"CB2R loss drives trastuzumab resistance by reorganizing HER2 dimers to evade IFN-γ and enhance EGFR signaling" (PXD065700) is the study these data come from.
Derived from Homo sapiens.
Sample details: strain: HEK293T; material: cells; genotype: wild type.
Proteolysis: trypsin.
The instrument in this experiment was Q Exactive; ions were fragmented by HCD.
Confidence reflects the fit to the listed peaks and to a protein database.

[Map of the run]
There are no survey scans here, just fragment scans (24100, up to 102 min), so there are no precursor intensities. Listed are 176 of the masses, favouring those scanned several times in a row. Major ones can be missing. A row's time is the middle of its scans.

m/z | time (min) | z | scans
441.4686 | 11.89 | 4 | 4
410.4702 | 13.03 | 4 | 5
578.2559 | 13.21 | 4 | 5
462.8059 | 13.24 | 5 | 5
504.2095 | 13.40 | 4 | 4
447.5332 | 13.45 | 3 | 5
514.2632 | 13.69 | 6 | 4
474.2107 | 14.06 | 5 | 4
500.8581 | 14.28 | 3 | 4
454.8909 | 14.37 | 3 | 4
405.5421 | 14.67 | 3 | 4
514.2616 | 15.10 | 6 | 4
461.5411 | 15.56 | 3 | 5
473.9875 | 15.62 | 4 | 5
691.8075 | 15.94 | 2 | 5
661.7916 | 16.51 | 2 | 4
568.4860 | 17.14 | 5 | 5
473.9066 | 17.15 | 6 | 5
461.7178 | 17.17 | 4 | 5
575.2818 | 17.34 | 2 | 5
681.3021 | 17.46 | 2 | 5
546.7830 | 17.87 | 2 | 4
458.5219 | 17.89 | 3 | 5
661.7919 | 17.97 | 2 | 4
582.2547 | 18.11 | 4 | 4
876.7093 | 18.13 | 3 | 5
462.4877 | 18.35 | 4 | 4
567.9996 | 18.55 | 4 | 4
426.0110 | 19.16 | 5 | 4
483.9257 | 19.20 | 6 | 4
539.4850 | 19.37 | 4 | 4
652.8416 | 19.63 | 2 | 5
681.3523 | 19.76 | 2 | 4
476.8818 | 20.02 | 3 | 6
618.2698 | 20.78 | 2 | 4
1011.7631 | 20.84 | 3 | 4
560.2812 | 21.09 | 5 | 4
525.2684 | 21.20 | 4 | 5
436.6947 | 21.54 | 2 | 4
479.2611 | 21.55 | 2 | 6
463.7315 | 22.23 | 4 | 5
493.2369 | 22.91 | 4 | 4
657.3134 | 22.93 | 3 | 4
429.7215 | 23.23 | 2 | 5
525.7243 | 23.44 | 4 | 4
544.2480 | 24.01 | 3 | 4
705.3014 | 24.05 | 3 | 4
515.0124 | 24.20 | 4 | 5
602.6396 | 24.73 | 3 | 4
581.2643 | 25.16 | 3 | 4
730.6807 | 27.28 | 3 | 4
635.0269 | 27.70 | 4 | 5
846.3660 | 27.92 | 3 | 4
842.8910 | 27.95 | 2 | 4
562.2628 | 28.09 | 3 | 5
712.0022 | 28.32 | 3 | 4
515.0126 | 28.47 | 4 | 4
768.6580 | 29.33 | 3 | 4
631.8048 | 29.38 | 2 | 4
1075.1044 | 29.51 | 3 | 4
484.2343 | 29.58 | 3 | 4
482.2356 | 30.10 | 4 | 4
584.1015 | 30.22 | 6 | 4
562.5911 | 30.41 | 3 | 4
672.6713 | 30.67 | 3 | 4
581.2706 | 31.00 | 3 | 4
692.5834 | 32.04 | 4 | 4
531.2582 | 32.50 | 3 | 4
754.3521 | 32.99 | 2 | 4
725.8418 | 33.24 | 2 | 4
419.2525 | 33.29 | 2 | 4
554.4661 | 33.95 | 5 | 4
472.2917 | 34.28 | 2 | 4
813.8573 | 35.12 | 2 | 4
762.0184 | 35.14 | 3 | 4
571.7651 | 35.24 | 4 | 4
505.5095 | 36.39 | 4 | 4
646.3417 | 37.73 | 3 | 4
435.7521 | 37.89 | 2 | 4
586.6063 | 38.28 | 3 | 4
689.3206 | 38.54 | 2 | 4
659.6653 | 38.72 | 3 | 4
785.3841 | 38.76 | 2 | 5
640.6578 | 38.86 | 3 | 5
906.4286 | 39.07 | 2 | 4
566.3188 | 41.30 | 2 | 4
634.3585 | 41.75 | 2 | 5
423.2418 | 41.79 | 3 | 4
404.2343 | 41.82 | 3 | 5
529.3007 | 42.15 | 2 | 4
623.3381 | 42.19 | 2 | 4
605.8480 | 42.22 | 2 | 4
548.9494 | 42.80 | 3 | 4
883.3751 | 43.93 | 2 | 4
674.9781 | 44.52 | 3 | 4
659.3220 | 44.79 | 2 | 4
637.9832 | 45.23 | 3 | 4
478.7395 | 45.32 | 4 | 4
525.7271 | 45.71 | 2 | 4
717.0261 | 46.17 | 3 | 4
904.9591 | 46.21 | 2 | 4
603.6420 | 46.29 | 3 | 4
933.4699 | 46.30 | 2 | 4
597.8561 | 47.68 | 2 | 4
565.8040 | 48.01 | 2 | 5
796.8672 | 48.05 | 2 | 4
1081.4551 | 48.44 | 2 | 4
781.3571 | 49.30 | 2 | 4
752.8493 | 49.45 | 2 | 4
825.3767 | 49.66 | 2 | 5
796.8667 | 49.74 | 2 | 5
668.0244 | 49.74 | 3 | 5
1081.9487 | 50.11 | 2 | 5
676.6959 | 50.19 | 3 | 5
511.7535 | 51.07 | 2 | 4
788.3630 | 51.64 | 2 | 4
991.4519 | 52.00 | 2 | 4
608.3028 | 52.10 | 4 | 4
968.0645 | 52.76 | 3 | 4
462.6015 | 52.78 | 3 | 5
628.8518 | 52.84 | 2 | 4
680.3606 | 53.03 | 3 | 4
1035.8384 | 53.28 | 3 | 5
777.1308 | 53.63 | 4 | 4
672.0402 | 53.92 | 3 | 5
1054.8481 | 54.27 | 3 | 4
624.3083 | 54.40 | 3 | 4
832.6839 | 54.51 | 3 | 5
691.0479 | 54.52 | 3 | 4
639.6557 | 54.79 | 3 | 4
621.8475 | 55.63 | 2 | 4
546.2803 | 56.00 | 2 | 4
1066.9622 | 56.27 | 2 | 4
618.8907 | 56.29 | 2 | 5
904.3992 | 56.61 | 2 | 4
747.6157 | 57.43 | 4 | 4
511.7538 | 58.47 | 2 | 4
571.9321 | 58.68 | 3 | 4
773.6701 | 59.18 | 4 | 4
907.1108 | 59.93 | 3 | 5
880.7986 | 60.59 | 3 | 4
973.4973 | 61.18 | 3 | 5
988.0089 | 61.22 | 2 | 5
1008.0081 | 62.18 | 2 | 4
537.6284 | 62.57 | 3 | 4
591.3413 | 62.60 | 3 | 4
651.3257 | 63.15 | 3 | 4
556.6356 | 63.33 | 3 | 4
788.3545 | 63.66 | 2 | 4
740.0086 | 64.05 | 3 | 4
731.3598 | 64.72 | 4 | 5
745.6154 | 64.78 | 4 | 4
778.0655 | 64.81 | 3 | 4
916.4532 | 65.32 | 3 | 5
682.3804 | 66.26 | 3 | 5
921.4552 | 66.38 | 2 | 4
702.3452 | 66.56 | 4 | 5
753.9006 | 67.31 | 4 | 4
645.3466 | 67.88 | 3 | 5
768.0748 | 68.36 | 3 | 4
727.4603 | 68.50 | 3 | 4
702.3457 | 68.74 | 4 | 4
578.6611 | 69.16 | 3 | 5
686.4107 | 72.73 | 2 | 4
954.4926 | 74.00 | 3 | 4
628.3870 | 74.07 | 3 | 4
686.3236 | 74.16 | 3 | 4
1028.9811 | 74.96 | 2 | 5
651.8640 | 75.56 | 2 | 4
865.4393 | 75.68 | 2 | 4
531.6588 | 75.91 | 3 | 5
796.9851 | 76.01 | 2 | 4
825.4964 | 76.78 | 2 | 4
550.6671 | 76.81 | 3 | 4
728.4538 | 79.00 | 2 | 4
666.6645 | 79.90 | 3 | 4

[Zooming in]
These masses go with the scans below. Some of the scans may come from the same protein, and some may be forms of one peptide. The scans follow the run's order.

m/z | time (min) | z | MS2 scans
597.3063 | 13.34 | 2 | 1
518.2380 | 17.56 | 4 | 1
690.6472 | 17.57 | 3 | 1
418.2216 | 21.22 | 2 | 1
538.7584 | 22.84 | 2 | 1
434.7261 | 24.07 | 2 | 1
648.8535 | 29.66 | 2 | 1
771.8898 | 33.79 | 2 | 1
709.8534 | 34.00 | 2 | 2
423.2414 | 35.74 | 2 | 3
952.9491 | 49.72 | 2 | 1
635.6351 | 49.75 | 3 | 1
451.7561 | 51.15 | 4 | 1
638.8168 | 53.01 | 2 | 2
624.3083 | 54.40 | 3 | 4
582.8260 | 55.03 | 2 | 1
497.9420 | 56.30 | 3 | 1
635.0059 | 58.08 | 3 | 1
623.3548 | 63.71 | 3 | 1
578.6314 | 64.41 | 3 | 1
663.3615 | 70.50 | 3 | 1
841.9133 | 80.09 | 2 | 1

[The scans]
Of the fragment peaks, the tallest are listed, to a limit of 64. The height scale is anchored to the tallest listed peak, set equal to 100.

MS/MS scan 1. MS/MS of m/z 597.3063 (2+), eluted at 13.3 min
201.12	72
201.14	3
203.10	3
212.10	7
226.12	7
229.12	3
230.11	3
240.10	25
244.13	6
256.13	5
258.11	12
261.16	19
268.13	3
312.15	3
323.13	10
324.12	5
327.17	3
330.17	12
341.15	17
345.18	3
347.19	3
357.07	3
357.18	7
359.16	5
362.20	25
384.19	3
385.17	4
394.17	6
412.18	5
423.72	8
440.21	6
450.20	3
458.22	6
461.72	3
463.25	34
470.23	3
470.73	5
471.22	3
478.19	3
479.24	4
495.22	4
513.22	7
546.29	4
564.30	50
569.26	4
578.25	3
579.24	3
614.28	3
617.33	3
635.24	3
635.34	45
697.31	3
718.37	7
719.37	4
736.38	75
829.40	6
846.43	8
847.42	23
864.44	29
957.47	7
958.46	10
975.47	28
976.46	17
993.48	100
Peaks accounted for: y(2) at 261.16 | y(3) at 362.20 | y(4) at 463.25 | y(5) at 564.30 | y(6) at 635.34 | y(7) at 736.38 | y(8) at 864.44 | y(9) at 993.48 | b(2) at 201.12 | b(3) at 330.17 | b(4) at 458.22 | y(2)-NH3 at 244.13 | y(3)-NH3 at 345.18 | y(5)-H2O at 546.29 | y(6)-H2O at 617.33 | y(7)-H2O at 718.37 | y(8)-H2O at 846.43 | y(8)-NH3 at 847.42 | y(8)-H2O^2 at 423.72 | y(9)-H2O at 975.47 | y(9)-NH3 at 976.46 | b(3)-H2O at 312.15 | b(4)-H2O at 440.21 | internal-TT at 203.10 | internal-QT-H2O at 212.10 | internal-VE at 229.12 | internal-QT at 230.11 | internal-EQ-H2O at 240.10 | internal-EQ at 258.11 | internal-EQT-H2O at 341.15 | internal-VEQ at 357.18 | internal-EQT at 359.16
Match: TVEQTATTTNK
Match confidence: 0.99

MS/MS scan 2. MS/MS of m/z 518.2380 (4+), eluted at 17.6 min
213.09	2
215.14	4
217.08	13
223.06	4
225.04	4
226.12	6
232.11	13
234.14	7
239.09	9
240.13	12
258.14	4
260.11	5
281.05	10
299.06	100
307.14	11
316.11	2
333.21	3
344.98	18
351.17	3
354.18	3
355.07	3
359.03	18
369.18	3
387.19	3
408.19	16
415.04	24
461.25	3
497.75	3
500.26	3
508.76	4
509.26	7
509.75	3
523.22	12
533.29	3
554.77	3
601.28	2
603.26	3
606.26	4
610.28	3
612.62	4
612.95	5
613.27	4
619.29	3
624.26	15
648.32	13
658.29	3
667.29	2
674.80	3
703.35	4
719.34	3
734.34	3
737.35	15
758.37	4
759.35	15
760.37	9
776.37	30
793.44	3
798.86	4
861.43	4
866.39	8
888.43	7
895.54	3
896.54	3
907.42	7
Peaks accounted for: y(2) at 307.14 | y(3) at 408.19 | y(4) at 523.22 | y(5) at 624.26 | y(6) at 737.35 | y(6)^2 at 369.18 | y(7) at 866.39 | y(8)^2 at 497.75 | y(9)^2 at 554.77 | y(10)^2 at 619.29 | y(12)^2 at 734.34 | y(13)^2 at 798.86 | b(2) at 217.08 | b(5) at 603.26 | b(11)^2 at 667.29 | y(5)-H2O at 606.26 | y(6)-H2O at 719.34 | y(10)-H2O^2 at 610.28 | y(11)-H2O^2 at 674.80 | b(11)-H2O^2 at 658.29 | internal-EEK at 387.19
Match: SEEKETEENKELTDTC(cam)K
Match confidence: 0.99

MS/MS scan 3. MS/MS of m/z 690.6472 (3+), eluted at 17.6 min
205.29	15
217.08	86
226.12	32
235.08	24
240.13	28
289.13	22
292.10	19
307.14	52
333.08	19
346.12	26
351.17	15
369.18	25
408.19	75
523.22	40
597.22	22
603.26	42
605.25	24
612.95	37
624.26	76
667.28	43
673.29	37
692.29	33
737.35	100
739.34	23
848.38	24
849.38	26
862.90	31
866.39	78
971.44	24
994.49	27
Same neutral mass as scan 2, in a different charge state and at about the same time. The peaks in common include scan 2's b(11)^2, y(2), y(3), y(4), y(5), y(6), y(6)^2 and y(7).
Peaks accounted for: y(2) at 307.14 | y(3) at 408.19 | y(4) at 523.22 | y(5) at 624.26 | y(6) at 737.35 | y(6)^2 at 369.18 | y(7) at 866.39 | y(8) at 994.49 | y(14)^2 at 862.90 | b(2) at 217.08 | b(3) at 346.12 | b(5) at 603.26 | b(11)^2 at 667.28 | y(2)-H2O at 289.13 | y(7)-H2O at 848.38 | y(7)-NH3 at 849.38
Match: SEEKETEENKELTDTC(cam)K
Match confidence: 0.99

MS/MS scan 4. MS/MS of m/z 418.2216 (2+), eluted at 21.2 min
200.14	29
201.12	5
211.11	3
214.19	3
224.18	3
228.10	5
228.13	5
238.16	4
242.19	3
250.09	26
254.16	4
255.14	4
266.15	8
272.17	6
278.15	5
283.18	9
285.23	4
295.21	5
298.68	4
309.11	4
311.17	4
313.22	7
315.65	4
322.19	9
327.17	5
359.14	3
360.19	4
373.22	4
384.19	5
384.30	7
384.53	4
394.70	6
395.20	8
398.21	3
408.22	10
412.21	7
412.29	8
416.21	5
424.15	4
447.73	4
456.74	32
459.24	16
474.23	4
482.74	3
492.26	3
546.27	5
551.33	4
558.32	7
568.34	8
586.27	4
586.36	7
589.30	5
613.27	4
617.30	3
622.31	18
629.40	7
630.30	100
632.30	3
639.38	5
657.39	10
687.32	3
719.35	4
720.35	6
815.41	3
Peaks accounted for: y(2) at 250.09 | y(4) at 424.15 | b(2) at 242.19 | b(3) at 313.22 | b(4) at 412.29 | b(6) at 586.36 | b(7) at 657.39 | b(2)-H2O at 224.18 | b(3)-H2O at 295.21 | b(6)-H2O at 568.34 | b(7)-H2O at 639.38 | a(2) at 214.19 | a(3) at 285.23 | a(4) at 384.30 | a(7) at 629.40
Match: KLAVSSAC(cam)
Match confidence: 0.98

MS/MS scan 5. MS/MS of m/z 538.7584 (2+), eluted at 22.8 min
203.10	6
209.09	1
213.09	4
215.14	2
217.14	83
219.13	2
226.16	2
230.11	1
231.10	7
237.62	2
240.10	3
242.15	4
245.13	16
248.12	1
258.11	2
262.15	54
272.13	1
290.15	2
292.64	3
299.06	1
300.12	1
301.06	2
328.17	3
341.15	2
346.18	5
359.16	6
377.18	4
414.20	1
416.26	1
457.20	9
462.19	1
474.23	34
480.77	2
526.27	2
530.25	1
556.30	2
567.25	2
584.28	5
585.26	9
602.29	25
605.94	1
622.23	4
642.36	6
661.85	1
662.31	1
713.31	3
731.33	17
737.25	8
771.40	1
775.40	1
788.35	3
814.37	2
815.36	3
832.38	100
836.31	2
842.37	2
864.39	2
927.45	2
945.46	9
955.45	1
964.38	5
Peaks accounted for: y(2) at 262.15 | y(3) at 377.18 | y(4) at 474.23 | y(4)^2 at 237.62 | y(5) at 602.29 | y(6) at 731.33 | y(7) at 832.38 | y(8) at 945.46 | b(2) at 245.13 | b(3) at 346.18 | b(7) at 815.36 | y(5)-H2O at 584.28 | y(5)-H2O^2 at 292.64 | y(6)-H2O at 713.31 | y(7)-H2O at 814.37 | y(8)-H2O at 927.45 | b(3)-H2O at 328.17 | b(5)-H2O at 585.26 | a(2) at 217.14 | internal-TE-CO at 203.10 | internal-PD at 213.09 | internal-IT at 215.14 | internal-EQ-CO at 230.11 | internal-TE at 231.10 | internal-EQ-H2O at 240.10 | internal-EQ at 258.11 | internal-PDS at 300.12 | internal-QPD at 341.15 | internal-TEQ at 359.16
Match: MITEQPDSR
Match confidence: 0.99

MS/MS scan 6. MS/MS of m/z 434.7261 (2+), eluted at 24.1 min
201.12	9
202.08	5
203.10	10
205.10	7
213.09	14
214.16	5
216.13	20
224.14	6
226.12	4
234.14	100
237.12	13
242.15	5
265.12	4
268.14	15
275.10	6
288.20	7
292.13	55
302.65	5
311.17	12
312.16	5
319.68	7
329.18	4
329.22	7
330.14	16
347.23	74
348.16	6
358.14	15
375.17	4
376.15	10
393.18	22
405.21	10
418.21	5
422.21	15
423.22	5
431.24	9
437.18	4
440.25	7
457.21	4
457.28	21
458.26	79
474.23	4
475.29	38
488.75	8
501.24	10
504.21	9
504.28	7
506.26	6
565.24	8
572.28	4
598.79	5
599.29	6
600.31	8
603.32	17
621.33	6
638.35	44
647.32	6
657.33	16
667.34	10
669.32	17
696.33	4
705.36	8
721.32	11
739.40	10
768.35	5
Peaks accounted for: y(2) at 234.14 | y(3) at 347.23 | y(4) at 475.29 | y(5) at 638.35 | y(5)^2 at 319.68 | y(6) at 739.40 | y(2)-H2O at 216.13 | y(3)-H2O at 329.22 | y(4)-H2O at 457.28 | y(4)-NH3 at 458.26 | y(5)-NH3 at 621.33 | y(5)-NH3^2 at 311.17 | b(2)-H2O at 213.09 | b(3)-H2O at 376.15 | b(4)-H2O at 504.21 | a(2) at 203.10 | internal-LS at 201.12 | internal-QL-CO at 214.16 | internal-TY-CO at 237.12 | internal-QL at 242.15 | internal-TY at 265.12 | internal-YQ at 292.13 | internal-QLS at 329.18 | internal-TYQ-H2O at 375.17 | internal-TYQ at 393.18 | internal-YQL at 405.21 | internal-TYQL at 506.26
Match: ETYQLSK
Match confidence: 0.99

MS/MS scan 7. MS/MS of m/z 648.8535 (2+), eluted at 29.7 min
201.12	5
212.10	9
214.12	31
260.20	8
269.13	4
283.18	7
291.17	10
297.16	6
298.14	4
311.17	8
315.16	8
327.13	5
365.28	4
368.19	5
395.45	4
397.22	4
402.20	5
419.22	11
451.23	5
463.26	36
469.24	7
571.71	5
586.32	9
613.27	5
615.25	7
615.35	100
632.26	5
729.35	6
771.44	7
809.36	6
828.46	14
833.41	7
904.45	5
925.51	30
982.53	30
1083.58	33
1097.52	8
Peaks accounted for: y(3) at 291.17 | y(4) at 419.22 | y(6) at 615.35 | y(8) at 771.44 | y(9) at 828.46 | y(10) at 925.51 | y(10)^2 at 463.26 | y(11) at 982.53 | y(12) at 1083.58 | b(2) at 214.12 | b(3) at 315.16 | b(5) at 469.24 | y(4)-NH3 at 402.20 | b(3)-H2O at 297.16 | b(3)-NH3 at 298.14 | b(5)-H2O at 451.23 | internal-VT at 201.12 | internal-GPG at 212.10 | internal-GPGG at 269.13 | internal-PGGV at 311.17
Match: NVTGPGGVPVQGSK
Match confidence: 0.99

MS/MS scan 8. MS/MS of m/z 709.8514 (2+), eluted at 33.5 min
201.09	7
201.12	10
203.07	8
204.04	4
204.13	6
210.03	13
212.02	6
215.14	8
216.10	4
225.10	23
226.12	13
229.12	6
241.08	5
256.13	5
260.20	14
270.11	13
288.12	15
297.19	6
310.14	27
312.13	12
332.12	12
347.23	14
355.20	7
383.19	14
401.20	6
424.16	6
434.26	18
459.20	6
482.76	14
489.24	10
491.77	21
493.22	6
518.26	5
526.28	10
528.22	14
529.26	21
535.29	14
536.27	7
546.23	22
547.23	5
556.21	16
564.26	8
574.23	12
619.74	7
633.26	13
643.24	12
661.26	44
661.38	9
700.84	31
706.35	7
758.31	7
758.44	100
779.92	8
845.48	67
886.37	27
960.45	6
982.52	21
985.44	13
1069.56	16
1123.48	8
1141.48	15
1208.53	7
Peaks accounted for: y(2) at 260.20 | y(3) at 347.23 | y(4) at 434.26 | y(8) at 758.44 | y(9) at 845.48 | y(10) at 982.52 | y(10)^2 at 491.77 | y(11) at 1069.56 | y(11)^2 at 535.29 | b(2) at 203.07 | b(5) at 574.23 | b(6) at 661.26 | b(7) at 758.31 | b(9) at 886.37 | b(10) at 985.44 | b(10)^2 at 493.22 | y(10)-H2O^2 at 482.76 | y(11)-H2O^2 at 526.28 | b(3)-H2O at 332.12 | b(5)-H2O at 556.21 | b(6)-H2O at 643.24 | b(12)-H2O at 1141.48 | a(5) at 546.23 | a(6) at 633.26 | parent-H2O^2 at 700.84 | internal-SL at 201.12 | internal-SH at 225.10 | internal-PGA at 226.12 | internal-SHS at 312.13
Match: DSFSHSPGAVSSLK
Match confidence: 0.99

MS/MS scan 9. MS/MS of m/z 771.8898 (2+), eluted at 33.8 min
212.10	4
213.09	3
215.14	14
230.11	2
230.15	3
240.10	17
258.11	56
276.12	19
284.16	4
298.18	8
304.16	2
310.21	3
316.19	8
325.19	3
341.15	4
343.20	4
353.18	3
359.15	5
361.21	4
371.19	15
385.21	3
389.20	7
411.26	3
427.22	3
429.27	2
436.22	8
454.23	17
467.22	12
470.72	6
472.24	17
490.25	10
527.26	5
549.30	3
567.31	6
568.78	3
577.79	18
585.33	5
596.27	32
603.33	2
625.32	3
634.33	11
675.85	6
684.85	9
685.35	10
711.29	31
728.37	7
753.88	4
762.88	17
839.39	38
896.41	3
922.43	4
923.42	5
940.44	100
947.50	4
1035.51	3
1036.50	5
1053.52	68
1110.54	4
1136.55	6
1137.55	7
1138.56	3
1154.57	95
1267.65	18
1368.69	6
Peaks accounted for: y(2) at 304.16 | y(3) at 467.22 | y(4) at 596.27 | y(5) at 711.29 | y(6) at 839.39 | y(7) at 940.44 | y(7)^2 at 470.72 | y(8) at 1053.52 | y(8)^2 at 527.26 | y(9) at 1154.57 | y(9)^2 at 577.79 | y(10) at 1267.65 | y(10)^2 at 634.33 | y(11) at 1368.69 | y(11)^2 at 684.85 | y(12)^2 at 728.37 | b(3) at 276.12 | b(4) at 389.20 | b(5) at 490.25 | b(6) at 603.33 | b(9) at 947.50 | y(7)-H2O at 922.43 | y(8)-H2O at 1035.51 | y(9)-H2O at 1136.55 | y(9)-NH3 at 1137.55 | y(9)-H2O^2 at 568.78 | y(10)-H2O^2 at 625.32 | y(11)-H2O^2 at 675.85 | b(3)-H2O at 258.11 | b(4)-H2O at 371.19 | b(5)-H2O at 472.24 | b(6)-H2O at 585.33 | a(4) at 361.21 | parent-H2O^2 at 762.88 | internal-TL at 215.14 | internal-TK at 230.15 | internal-TLT-H2O at 298.18 | internal-TLT at 316.19 | internal-TLTL at 429.27 | y(11)^2 iso1 at 685.35
Match: SSTLTLTKDEYER
Match confidence: 0.99

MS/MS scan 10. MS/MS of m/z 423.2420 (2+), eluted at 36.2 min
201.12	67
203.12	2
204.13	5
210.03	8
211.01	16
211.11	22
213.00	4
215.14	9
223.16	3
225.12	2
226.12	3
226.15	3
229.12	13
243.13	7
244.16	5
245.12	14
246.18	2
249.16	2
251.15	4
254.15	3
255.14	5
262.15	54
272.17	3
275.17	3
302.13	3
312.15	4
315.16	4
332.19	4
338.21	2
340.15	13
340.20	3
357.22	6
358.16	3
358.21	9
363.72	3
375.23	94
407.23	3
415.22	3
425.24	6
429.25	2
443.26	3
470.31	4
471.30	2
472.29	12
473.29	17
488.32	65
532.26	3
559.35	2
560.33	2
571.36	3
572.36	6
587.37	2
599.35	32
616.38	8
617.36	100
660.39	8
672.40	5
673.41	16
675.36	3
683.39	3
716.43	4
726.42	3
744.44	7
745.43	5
Peaks accounted for: y(2) at 262.15 | y(3) at 375.23 | y(4) at 488.32 | y(5) at 617.36 | y(6) at 716.43 | b(2) at 229.12 | b(3) at 358.16 | y(2)-NH3 at 245.12 | y(3)-H2O at 357.22 | y(3)-NH3 at 358.21 | y(4)-H2O at 470.31 | y(4)-NH3 at 471.30 | y(5)-H2O at 599.35 | b(2)-H2O at 211.11 | b(3)-H2O at 340.15 | a(2) at 201.12 | internal-EI-CO at 215.14 | internal-EI-H2O at 225.12 | internal-EI at 243.13
Match: EVEILSR
Match confidence: 0.90
Competing matches: EVELLSR (0.05)
The I/L forms fit the peaks equally well.

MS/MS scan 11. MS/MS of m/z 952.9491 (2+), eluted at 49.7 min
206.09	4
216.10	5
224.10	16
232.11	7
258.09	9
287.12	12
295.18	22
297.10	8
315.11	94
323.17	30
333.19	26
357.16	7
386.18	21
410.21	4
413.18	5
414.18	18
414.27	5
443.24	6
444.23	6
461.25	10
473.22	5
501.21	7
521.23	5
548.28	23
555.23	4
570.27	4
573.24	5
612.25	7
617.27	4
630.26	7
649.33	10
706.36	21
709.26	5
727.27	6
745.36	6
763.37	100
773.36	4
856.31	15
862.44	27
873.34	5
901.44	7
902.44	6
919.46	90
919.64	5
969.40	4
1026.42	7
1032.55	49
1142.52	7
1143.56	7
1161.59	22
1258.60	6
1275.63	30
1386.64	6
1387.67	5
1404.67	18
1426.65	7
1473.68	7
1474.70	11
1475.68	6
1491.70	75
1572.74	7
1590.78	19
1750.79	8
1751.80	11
Peaks accounted for: y(2) at 333.19 | y(3) at 461.25 | y(4) at 548.28 | y(5) at 649.33 | y(6) at 706.36 | y(7) at 763.37 | y(8) at 862.44 | y(9) at 919.46 | y(10) at 1032.55 | y(11) at 1161.59 | y(12) at 1275.63 | y(13) at 1404.67 | y(14) at 1491.70 | y(15) at 1590.78 | b(3) at 315.11 | b(4) at 414.18 | b(5) at 501.21 | b(6) at 630.26 | b(8) at 873.34 | b(11) at 1142.52 | y(3)-H2O at 443.24 | y(3)-NH3 at 444.23 | y(7)-H2O at 745.36 | y(9)-H2O at 901.44 | y(9)-NH3 at 902.44 | y(12)-NH3 at 1258.60 | y(14)-H2O at 1473.68 | b(3)-H2O at 297.10 | b(6)-H2O at 612.25 | b(7)-NH3 at 727.27 | b(8)-NH3 at 856.31 | b(9)-NH3 at 969.40 | b(10)-NH3 at 1026.42 | a(3) at 287.12 | a(4) at 386.18 | a(5) at 473.22 | internal-SQ at 216.10 | internal-PC(cam) at 258.09 | internal-PC(cam)VSE at 573.24
Match: GPC(cam)VSENELGVGGTSQWK
Match confidence: 0.99

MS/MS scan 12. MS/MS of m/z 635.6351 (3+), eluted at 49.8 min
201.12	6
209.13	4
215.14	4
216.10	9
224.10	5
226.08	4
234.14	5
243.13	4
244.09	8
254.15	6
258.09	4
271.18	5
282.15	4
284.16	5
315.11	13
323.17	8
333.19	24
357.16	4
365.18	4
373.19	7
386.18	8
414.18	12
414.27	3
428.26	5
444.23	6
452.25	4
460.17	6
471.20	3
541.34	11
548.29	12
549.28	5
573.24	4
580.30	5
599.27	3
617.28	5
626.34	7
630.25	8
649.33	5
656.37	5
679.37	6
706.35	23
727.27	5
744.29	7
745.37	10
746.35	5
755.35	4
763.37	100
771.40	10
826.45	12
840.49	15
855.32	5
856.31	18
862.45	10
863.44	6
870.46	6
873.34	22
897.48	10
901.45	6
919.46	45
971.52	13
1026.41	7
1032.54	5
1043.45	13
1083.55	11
Same neutral mass as scan 11, in a different charge state and at about the same time. Shared peaks include scan 11's y(2), y(4), y(5), y(6), y(7), y(8), y(9) and y(10).
Peaks accounted for: y(2) at 333.19 | y(4) at 548.29 | y(5) at 649.33 | y(6) at 706.35 | y(7) at 763.37 | y(8) at 862.45 | y(9) at 919.46 | y(10) at 1032.54 | y(14)^2 at 746.35 | b(3) at 315.11 | b(4) at 414.18 | b(6) at 630.25 | b(7) at 744.29 | b(8) at 873.34 | b(10) at 1043.45 | y(3)-NH3 at 444.23 | y(7)-H2O at 745.37 | y(7)-H2O^2 at 373.19 | y(9)-H2O at 901.45 | b(7)-NH3 at 727.27 | b(8)-H2O at 855.32 | b(8)-NH3 at 856.31 | b(10)-NH3 at 1026.41 | a(4) at 386.18 | internal-EL-CO at 215.14 | internal-SQ at 216.10 | internal-EN-H2O at 226.08 | internal-EL at 243.13 | internal-EN at 244.09 | internal-PC(cam) at 258.09 | internal-PC(cam)V at 357.16 | internal-SENE at 460.17
Match: GPC(cam)VSENELGVGGTSQWK
Match confidence: 0.99
Further peaks fit a co-eluting peptide: STGEAFVQFASK [z=2] - y(2) at 234.14 | y(4) at 452.25 | y(6) at 679.37 | y(7) at 826.45 | y(8) at 897.48 | y(10) at 1083.55

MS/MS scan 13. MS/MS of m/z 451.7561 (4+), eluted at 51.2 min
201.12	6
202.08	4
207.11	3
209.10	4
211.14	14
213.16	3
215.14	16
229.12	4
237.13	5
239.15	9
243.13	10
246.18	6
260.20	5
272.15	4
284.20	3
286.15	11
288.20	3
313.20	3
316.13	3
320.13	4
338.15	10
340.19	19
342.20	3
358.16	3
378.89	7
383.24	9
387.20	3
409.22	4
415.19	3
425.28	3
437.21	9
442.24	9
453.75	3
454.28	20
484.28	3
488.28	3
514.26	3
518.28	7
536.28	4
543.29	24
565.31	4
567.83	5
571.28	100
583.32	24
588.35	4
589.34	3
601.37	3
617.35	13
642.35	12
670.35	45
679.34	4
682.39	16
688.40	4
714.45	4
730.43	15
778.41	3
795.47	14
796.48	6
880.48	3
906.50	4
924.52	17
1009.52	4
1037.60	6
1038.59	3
Peaks accounted for: y(2) at 246.18 | y(3) at 383.24 | y(4) at 454.28 | y(5) at 583.32 | y(6) at 682.39 | y(7) at 795.47 | y(8) at 924.52 | y(9) at 1037.60 | y(10)^2 at 567.83 | y(10)^3 at 378.89 | b(2) at 313.20 | b(3) at 442.24 | b(4) at 571.28 | b(4)^2 at 286.15 | b(5) at 670.35 | b(8) at 1009.52 | y(5)-H2O at 565.31 | y(8)-H2O at 906.50 | y(8)-H2O^2 at 453.75 | a(4) at 543.29 | a(5) at 642.35 | internal-EV-CO at 201.12 | internal-AH at 209.10 | internal-PL at 211.14 | internal-LV at 213.16 | internal-LE-CO at 215.14 | internal-EV at 229.12 | internal-HV at 237.13 | internal-LE at 243.13 | internal-EAH-H2O at 320.13 | internal-EAH at 338.15 | internal-PLE at 340.19 | internal-ELV at 342.20 | internal-EEV at 358.16 | internal-REE at 415.19 | internal-VEAH at 437.21 | internal-REEV at 514.26
Match: (cam)-VREEVPLELVEAHVK
Match confidence: 0.70
Competing matches: something else (0.30)

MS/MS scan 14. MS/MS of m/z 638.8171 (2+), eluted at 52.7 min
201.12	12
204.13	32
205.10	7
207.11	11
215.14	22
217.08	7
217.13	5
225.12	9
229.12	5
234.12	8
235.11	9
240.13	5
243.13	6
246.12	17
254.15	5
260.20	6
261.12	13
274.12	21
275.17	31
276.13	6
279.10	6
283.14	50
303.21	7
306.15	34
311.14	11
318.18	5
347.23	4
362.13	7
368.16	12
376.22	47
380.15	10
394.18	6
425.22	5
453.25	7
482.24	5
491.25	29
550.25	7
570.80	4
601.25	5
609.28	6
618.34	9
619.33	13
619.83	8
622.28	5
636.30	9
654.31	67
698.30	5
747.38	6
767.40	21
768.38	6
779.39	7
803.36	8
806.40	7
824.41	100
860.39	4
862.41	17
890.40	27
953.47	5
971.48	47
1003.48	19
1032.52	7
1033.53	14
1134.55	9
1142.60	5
Peaks accounted for: -
Match: unassigned

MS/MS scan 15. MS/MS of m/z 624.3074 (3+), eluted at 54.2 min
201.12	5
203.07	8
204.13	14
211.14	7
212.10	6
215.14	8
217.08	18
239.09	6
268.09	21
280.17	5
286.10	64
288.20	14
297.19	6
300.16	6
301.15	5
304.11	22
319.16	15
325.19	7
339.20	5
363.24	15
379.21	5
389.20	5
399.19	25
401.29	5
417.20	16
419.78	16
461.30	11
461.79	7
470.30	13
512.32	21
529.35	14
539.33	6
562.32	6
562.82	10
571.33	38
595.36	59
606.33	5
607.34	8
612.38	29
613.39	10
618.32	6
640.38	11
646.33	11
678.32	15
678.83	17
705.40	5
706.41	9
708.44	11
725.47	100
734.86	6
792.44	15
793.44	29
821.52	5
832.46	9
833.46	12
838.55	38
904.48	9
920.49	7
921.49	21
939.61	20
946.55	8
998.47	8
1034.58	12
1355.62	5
Peaks accounted for: -
Match: no reliable match

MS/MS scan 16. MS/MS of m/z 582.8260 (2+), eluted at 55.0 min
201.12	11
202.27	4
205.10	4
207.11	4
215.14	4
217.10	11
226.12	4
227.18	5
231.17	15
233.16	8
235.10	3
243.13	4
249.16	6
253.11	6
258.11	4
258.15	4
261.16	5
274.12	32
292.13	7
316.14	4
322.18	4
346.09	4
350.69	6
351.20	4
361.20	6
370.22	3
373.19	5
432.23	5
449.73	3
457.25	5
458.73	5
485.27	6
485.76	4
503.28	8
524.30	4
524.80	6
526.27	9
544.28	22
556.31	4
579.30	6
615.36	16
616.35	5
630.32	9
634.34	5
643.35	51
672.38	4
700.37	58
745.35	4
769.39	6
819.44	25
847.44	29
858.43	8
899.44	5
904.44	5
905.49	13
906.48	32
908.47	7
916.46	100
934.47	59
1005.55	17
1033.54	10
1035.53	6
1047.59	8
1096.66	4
Peaks accounted for: y(2) at 231.17 | b(3) at 370.22 | b(4) at 457.25 | b(5) at 544.28 | b(6) at 643.35 | b(6)^2 at 322.18 | b(7) at 700.37 | b(7)^2 at 350.69 | b(8) at 847.44 | b(9) at 934.47 | b(10) at 1033.54 | b(5)-H2O at 526.27 | b(9)-H2O at 916.46 | b(9)-H2O^2 at 458.73 | a(6) at 615.36 | a(7) at 672.38 | a(8) at 819.44 | a(9) at 906.48 | a(10) at 1005.55 | internal-GF at 205.10 | internal-GFS-H2O at 274.12 | internal-GFS at 292.13
Match: RVNSSVGFSVL
Match confidence: 0.99

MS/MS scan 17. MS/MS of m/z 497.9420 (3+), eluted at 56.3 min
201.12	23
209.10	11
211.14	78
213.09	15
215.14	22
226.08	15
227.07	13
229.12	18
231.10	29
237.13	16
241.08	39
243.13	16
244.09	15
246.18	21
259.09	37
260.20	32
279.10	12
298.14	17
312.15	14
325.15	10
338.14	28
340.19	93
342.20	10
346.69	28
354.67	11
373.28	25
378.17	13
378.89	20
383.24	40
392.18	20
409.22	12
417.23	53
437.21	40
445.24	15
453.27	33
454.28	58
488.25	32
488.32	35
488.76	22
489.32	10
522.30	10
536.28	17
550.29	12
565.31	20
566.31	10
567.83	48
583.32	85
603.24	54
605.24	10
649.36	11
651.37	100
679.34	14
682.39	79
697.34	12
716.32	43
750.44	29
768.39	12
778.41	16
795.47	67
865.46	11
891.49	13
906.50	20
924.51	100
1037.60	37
Peaks accounted for: y(2) at 246.18 | y(3) at 383.24 | y(4) at 454.28 | y(5) at 583.32 | y(6) at 682.39 | y(7) at 795.47 | y(8) at 924.51 | y(9) at 1037.60 | y(10)^2 at 567.83 | y(10)^3 at 378.89 | b(2) at 259.09 | b(6) at 697.34 | y(5)-H2O at 565.31 | y(8)-H2O at 906.50 | b(2)-H2O at 241.08 | a(2) at 231.10 | internal-EAH at 338.14 | internal-PLE at 340.19 | internal-ELV at 342.20 | internal-VEAH at 437.21 | internal-PLEL at 453.27
Match: EEVPLELVEAHVK
Match confidence: 0.99

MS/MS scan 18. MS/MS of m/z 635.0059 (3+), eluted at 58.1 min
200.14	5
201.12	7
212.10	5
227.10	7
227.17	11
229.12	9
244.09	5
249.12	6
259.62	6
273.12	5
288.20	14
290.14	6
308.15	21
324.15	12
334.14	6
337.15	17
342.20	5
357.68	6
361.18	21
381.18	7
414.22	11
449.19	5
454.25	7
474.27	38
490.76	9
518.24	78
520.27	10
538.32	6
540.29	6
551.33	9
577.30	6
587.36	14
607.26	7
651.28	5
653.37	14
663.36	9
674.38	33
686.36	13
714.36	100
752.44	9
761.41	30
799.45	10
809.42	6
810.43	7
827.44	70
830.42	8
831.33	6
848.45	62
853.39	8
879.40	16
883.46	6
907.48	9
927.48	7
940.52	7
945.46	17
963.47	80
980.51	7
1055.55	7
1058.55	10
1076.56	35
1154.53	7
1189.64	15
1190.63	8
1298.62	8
Peaks accounted for: y(2) at 290.14 | y(3) at 361.18 | y(4) at 474.27 | y(5) at 587.36 | y(6) at 674.38 | y(7) at 761.41 | y(8) at 848.45 | y(9) at 963.47 | y(10) at 1076.56 | y(11) at 1189.64 | y(17)^2 at 883.46 | b(5) at 518.24 | b(5)^2 at 259.62 | b(6)^2 at 308.15 | b(7) at 714.36 | b(7)^2 at 357.68 | b(8) at 827.44 | b(8)^2 at 414.22 | b(9) at 940.52 | b(10) at 1055.55 | y(2)-NH3 at 273.12 | y(8)-H2O at 830.42 | y(9)-H2O at 945.46 | y(10)-H2O at 1058.55 | b(8)-H2O at 809.42 | b(13)-H2O at 1298.62 | a(7) at 686.36 | a(8) at 799.45 | internal-SI at 201.12 | internal-PE at 227.10 | internal-LL at 227.17 | internal-LD at 229.12 | internal-PPE at 324.15 | internal-GPPE at 381.18 | internal-PPEPV at 520.27 | internal-PVLLD at 538.32
Match: HGPPEPVLLDSSSILADR
Match confidence: 0.99

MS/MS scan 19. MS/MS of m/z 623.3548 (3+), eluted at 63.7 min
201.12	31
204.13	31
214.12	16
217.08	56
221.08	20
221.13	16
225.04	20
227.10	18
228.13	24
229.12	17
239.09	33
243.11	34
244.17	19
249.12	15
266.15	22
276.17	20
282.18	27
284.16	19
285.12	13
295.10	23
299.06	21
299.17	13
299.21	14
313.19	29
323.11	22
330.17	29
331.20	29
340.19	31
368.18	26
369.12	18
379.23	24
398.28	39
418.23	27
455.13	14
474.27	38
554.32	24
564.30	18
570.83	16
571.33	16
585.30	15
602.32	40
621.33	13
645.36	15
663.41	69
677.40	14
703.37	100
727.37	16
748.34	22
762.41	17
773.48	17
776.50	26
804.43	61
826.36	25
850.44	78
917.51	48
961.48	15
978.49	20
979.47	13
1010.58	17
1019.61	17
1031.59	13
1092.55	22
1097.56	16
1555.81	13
Peaks accounted for: y(4) at 474.27 | y(5) at 602.32 | y(6) at 703.37 | y(7) at 850.44 | y(8) at 978.49 | y(9) at 1092.55 | b(2) at 299.21 | b(3) at 398.28 | b(6) at 663.41 | b(7) at 776.50 | y(5)-NH3 at 585.30 | y(8)-NH3 at 961.48 | y(13)-NH3^2 at 727.37 | b(2)-NH3 at 282.18 | internal-PPA at 266.15 | internal-AIN at 299.17 | internal-QAL at 313.19 | internal-PPAI at 379.23
Match: (cam)-LKVPPAINQFTQALDR
Match confidence: 0.70
Competing matches: something else (0.30)

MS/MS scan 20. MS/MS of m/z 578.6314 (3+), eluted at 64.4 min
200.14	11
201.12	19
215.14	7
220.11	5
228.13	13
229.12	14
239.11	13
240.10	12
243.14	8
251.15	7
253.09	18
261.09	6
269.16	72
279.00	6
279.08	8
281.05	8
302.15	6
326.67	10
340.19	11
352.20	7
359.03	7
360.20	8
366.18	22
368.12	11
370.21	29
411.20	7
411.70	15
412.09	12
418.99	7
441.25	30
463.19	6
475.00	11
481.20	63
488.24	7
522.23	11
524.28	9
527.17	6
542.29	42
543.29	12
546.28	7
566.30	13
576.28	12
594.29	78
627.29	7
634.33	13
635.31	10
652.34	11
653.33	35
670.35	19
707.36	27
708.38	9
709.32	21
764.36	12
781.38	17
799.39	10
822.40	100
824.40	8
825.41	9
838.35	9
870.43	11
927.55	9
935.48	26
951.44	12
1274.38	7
Peaks accounted for: y(2) at 269.16 | y(3) at 370.21 | y(4) at 441.25 | y(5) at 542.29 | y(6) at 670.35 | y(7) at 799.39 | b(2) at 229.12 | b(3) at 366.18 | b(4) at 481.20 | b(5) at 594.29 | b(7) at 822.40 | b(7)^2 at 411.70 | b(8) at 935.48 | y(2)-H2O at 251.15 | y(3)-H2O at 352.20 | y(5)-H2O at 524.28 | y(6)-H2O at 652.34 | y(6)-NH3 at 653.33 | y(6)-H2O^2 at 326.67 | y(7)-H2O at 781.38 | b(4)-H2O at 463.19 | b(5)-H2O at 576.28 | a(2) at 201.12 | a(5) at 566.30 | internal-LE-CO at 215.14 | internal-TH at 239.11 | internal-LE at 243.14 | internal-DH at 253.09 | internal-DHD at 368.12 | internal-TATH at 411.20
Match: LDHDIIDLEQTATHL
Match confidence: 0.99

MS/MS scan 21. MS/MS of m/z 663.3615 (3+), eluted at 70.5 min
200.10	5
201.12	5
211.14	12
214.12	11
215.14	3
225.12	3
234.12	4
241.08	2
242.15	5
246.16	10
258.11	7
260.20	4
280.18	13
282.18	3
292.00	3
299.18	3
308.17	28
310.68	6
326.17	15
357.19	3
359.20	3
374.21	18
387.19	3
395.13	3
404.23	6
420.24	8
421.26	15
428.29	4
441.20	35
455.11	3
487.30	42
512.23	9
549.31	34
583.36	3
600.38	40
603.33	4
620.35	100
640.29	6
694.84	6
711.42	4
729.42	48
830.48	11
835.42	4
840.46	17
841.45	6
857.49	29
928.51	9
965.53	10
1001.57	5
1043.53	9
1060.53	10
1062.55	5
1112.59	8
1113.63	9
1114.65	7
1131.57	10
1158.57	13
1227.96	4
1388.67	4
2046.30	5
Peaks accounted for: y(2) at 246.16 | y(3) at 374.21 | y(4) at 487.30 | y(5) at 600.38 | y(6) at 729.42 | y(7) at 857.49 | y(8) at 928.51 | y(9) at 1043.53 | y(10) at 1158.57 | b(2) at 308.17 | b(3) at 421.26 | b(4) at 549.31 | b(5) at 620.35 | b(5)^2 at 310.68 | b(6)^2 at 359.20 | b(7) at 830.48 | b(9) at 1060.53 | b(10) at 1131.57 | b(12) at 1388.67 | b(12)^2 at 694.84 | y(3)-NH3 at 357.19 | y(5)-NH3 at 583.36 | y(6)-H2O at 711.42 | y(7)-NH3 at 840.46 | y(7)-H2O^2 at 420.24 | b(5)-NH3 at 603.33 | a(2) at 280.18 | internal-QA at 200.10 | internal-PL at 211.14 | internal-LQ at 242.15 | internal-QE at 258.11 | internal-APL at 282.18 | internal-PLD at 326.17 | internal-PLDD at 441.20 | internal-PLDDA at 512.23 | internal-PLDDAQ at 640.29
Match: (cam)-HLLQAPLDDAQEILQAR
Match confidence: 0.45
Competing matches: H(cam)LLQAPLDDAQEILQAR (0.25); something else (0.30)
Localization is not certain.

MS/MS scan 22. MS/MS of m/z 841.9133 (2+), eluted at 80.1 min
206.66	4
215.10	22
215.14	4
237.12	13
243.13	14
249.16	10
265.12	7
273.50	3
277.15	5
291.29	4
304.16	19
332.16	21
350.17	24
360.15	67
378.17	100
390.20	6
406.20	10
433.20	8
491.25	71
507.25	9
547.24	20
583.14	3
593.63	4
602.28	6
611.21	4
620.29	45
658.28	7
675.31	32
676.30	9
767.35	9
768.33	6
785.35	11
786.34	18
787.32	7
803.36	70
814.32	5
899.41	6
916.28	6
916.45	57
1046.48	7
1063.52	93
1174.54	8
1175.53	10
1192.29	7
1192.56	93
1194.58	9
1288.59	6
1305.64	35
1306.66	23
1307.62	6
Peaks accounted for: y(2) at 304.16 | y(3) at 433.20 | y(4) at 547.24 | y(5) at 675.31 | y(6) at 803.36 | y(7) at 916.45 | y(8) at 1063.52 | y(9) at 1192.56 | y(10) at 1305.64 | b(2) at 215.10 | b(3) at 378.17 | b(4) at 491.25 | b(5) at 620.29 | b(6) at 767.35 | y(5)-NH3 at 658.28 | y(6)-H2O at 785.35 | y(6)-NH3 at 786.34 | y(7)-NH3 at 899.41 | y(8)-NH3 at 1046.48 | y(9)-H2O at 1174.54 | y(9)-NH3 at 1175.53 | b(3)-H2O at 360.15 | b(5)-H2O at 602.28 | a(3) at 350.17 | internal-TY-CO at 237.12 | internal-LE at 243.13 | internal-YL-CO at 249.16 | internal-TY at 265.12 | internal-YL at 277.15 | internal-LEF at 390.20 | internal-YLE at 406.20 | internal-TYLE at 507.25
Match: (ac)-ATYLEFIQQNEER
Match confidence: 0.90

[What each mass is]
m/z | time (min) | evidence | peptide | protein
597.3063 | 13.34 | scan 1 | TVEQTATTTNK | SNRPB2
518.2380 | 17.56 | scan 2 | SEEKETEENKELTDTC(cam)K | SMARCC1
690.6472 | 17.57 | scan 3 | SEEKETEENKELTDTC(cam)K | SMARCC1
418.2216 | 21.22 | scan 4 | KLAVSSAC(cam) | SEC23B
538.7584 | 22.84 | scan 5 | MITEQPDSR | TIAL1
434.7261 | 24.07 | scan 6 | ETYQLSK | WDCP
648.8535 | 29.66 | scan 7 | NVTGPGGVPVQGSK | YBX1
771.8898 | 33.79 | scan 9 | SSTLTLTKDEYER | -
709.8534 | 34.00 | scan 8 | DSFSHSPGAVSSLK | WDCP
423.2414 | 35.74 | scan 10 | EVEILSR | WDCP (or a close relative)
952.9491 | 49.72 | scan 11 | GPC(cam)VSENELGVGGTSQWK | SEC23B
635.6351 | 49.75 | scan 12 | GPC(cam)VSENELGVGGTSQWK | SEC23B
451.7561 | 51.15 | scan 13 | (cam)-VREEVPLELVEAHVK (uncertain) | SMARCC1, if the peptide is right
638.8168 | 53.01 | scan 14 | unknown | -
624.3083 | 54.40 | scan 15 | unknown | -
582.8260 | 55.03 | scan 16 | RVNSSVGFSVL | TIAL1
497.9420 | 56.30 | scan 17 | EEVPLELVEAHVK | SMARCC1
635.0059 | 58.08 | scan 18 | HGPPEPVLLDSSSILADR | SEC23B
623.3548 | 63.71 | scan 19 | (cam)-LKVPPAINQFTQALDR (uncertain) | RPL7A, if the peptide is right
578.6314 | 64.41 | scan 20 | LDHDIIDLEQTATHL | MRPS2
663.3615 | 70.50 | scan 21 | (cam)-HLLQAPLDDAQEILQAR (only a guess) | SEC23B, if the peptide is right
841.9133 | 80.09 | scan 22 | (ac)-ATYLEFIQQNEER | SEC23B

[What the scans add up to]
- Scans 2, 3 and 17: 2 peptides of SWI/SNF complex subunit SMARCC1 (SMARCC1, Q92922). These scans cover residues 727-739 and 830-846 of its 1105 residues. Scan 13 may belong here too.
- Scans 4, 11, 12, 18 and 22: 4 peptides of Protein transport protein Sec23B (SEC23B, Q15437). These scans cover residues 2-14, 432-449, 631-648 and 760-767 of its 767 residues. Scan 21 may belong here too.
- Scans 5 and 16: 2 peptides of Isoform 2 of Nucleolysin TIAR (TIAL1, Q01085-2). These scans cover residues 40-59 of its 392 residues.
- Scans 6, 8 and 10: 3 peptides of WD repeat and coiled-coil-containing protein (WDCP, Q9H6R7). These scans cover residues 553-566 and 685-698 of its 721 residues. 1 of the peptides could also come from a close relative.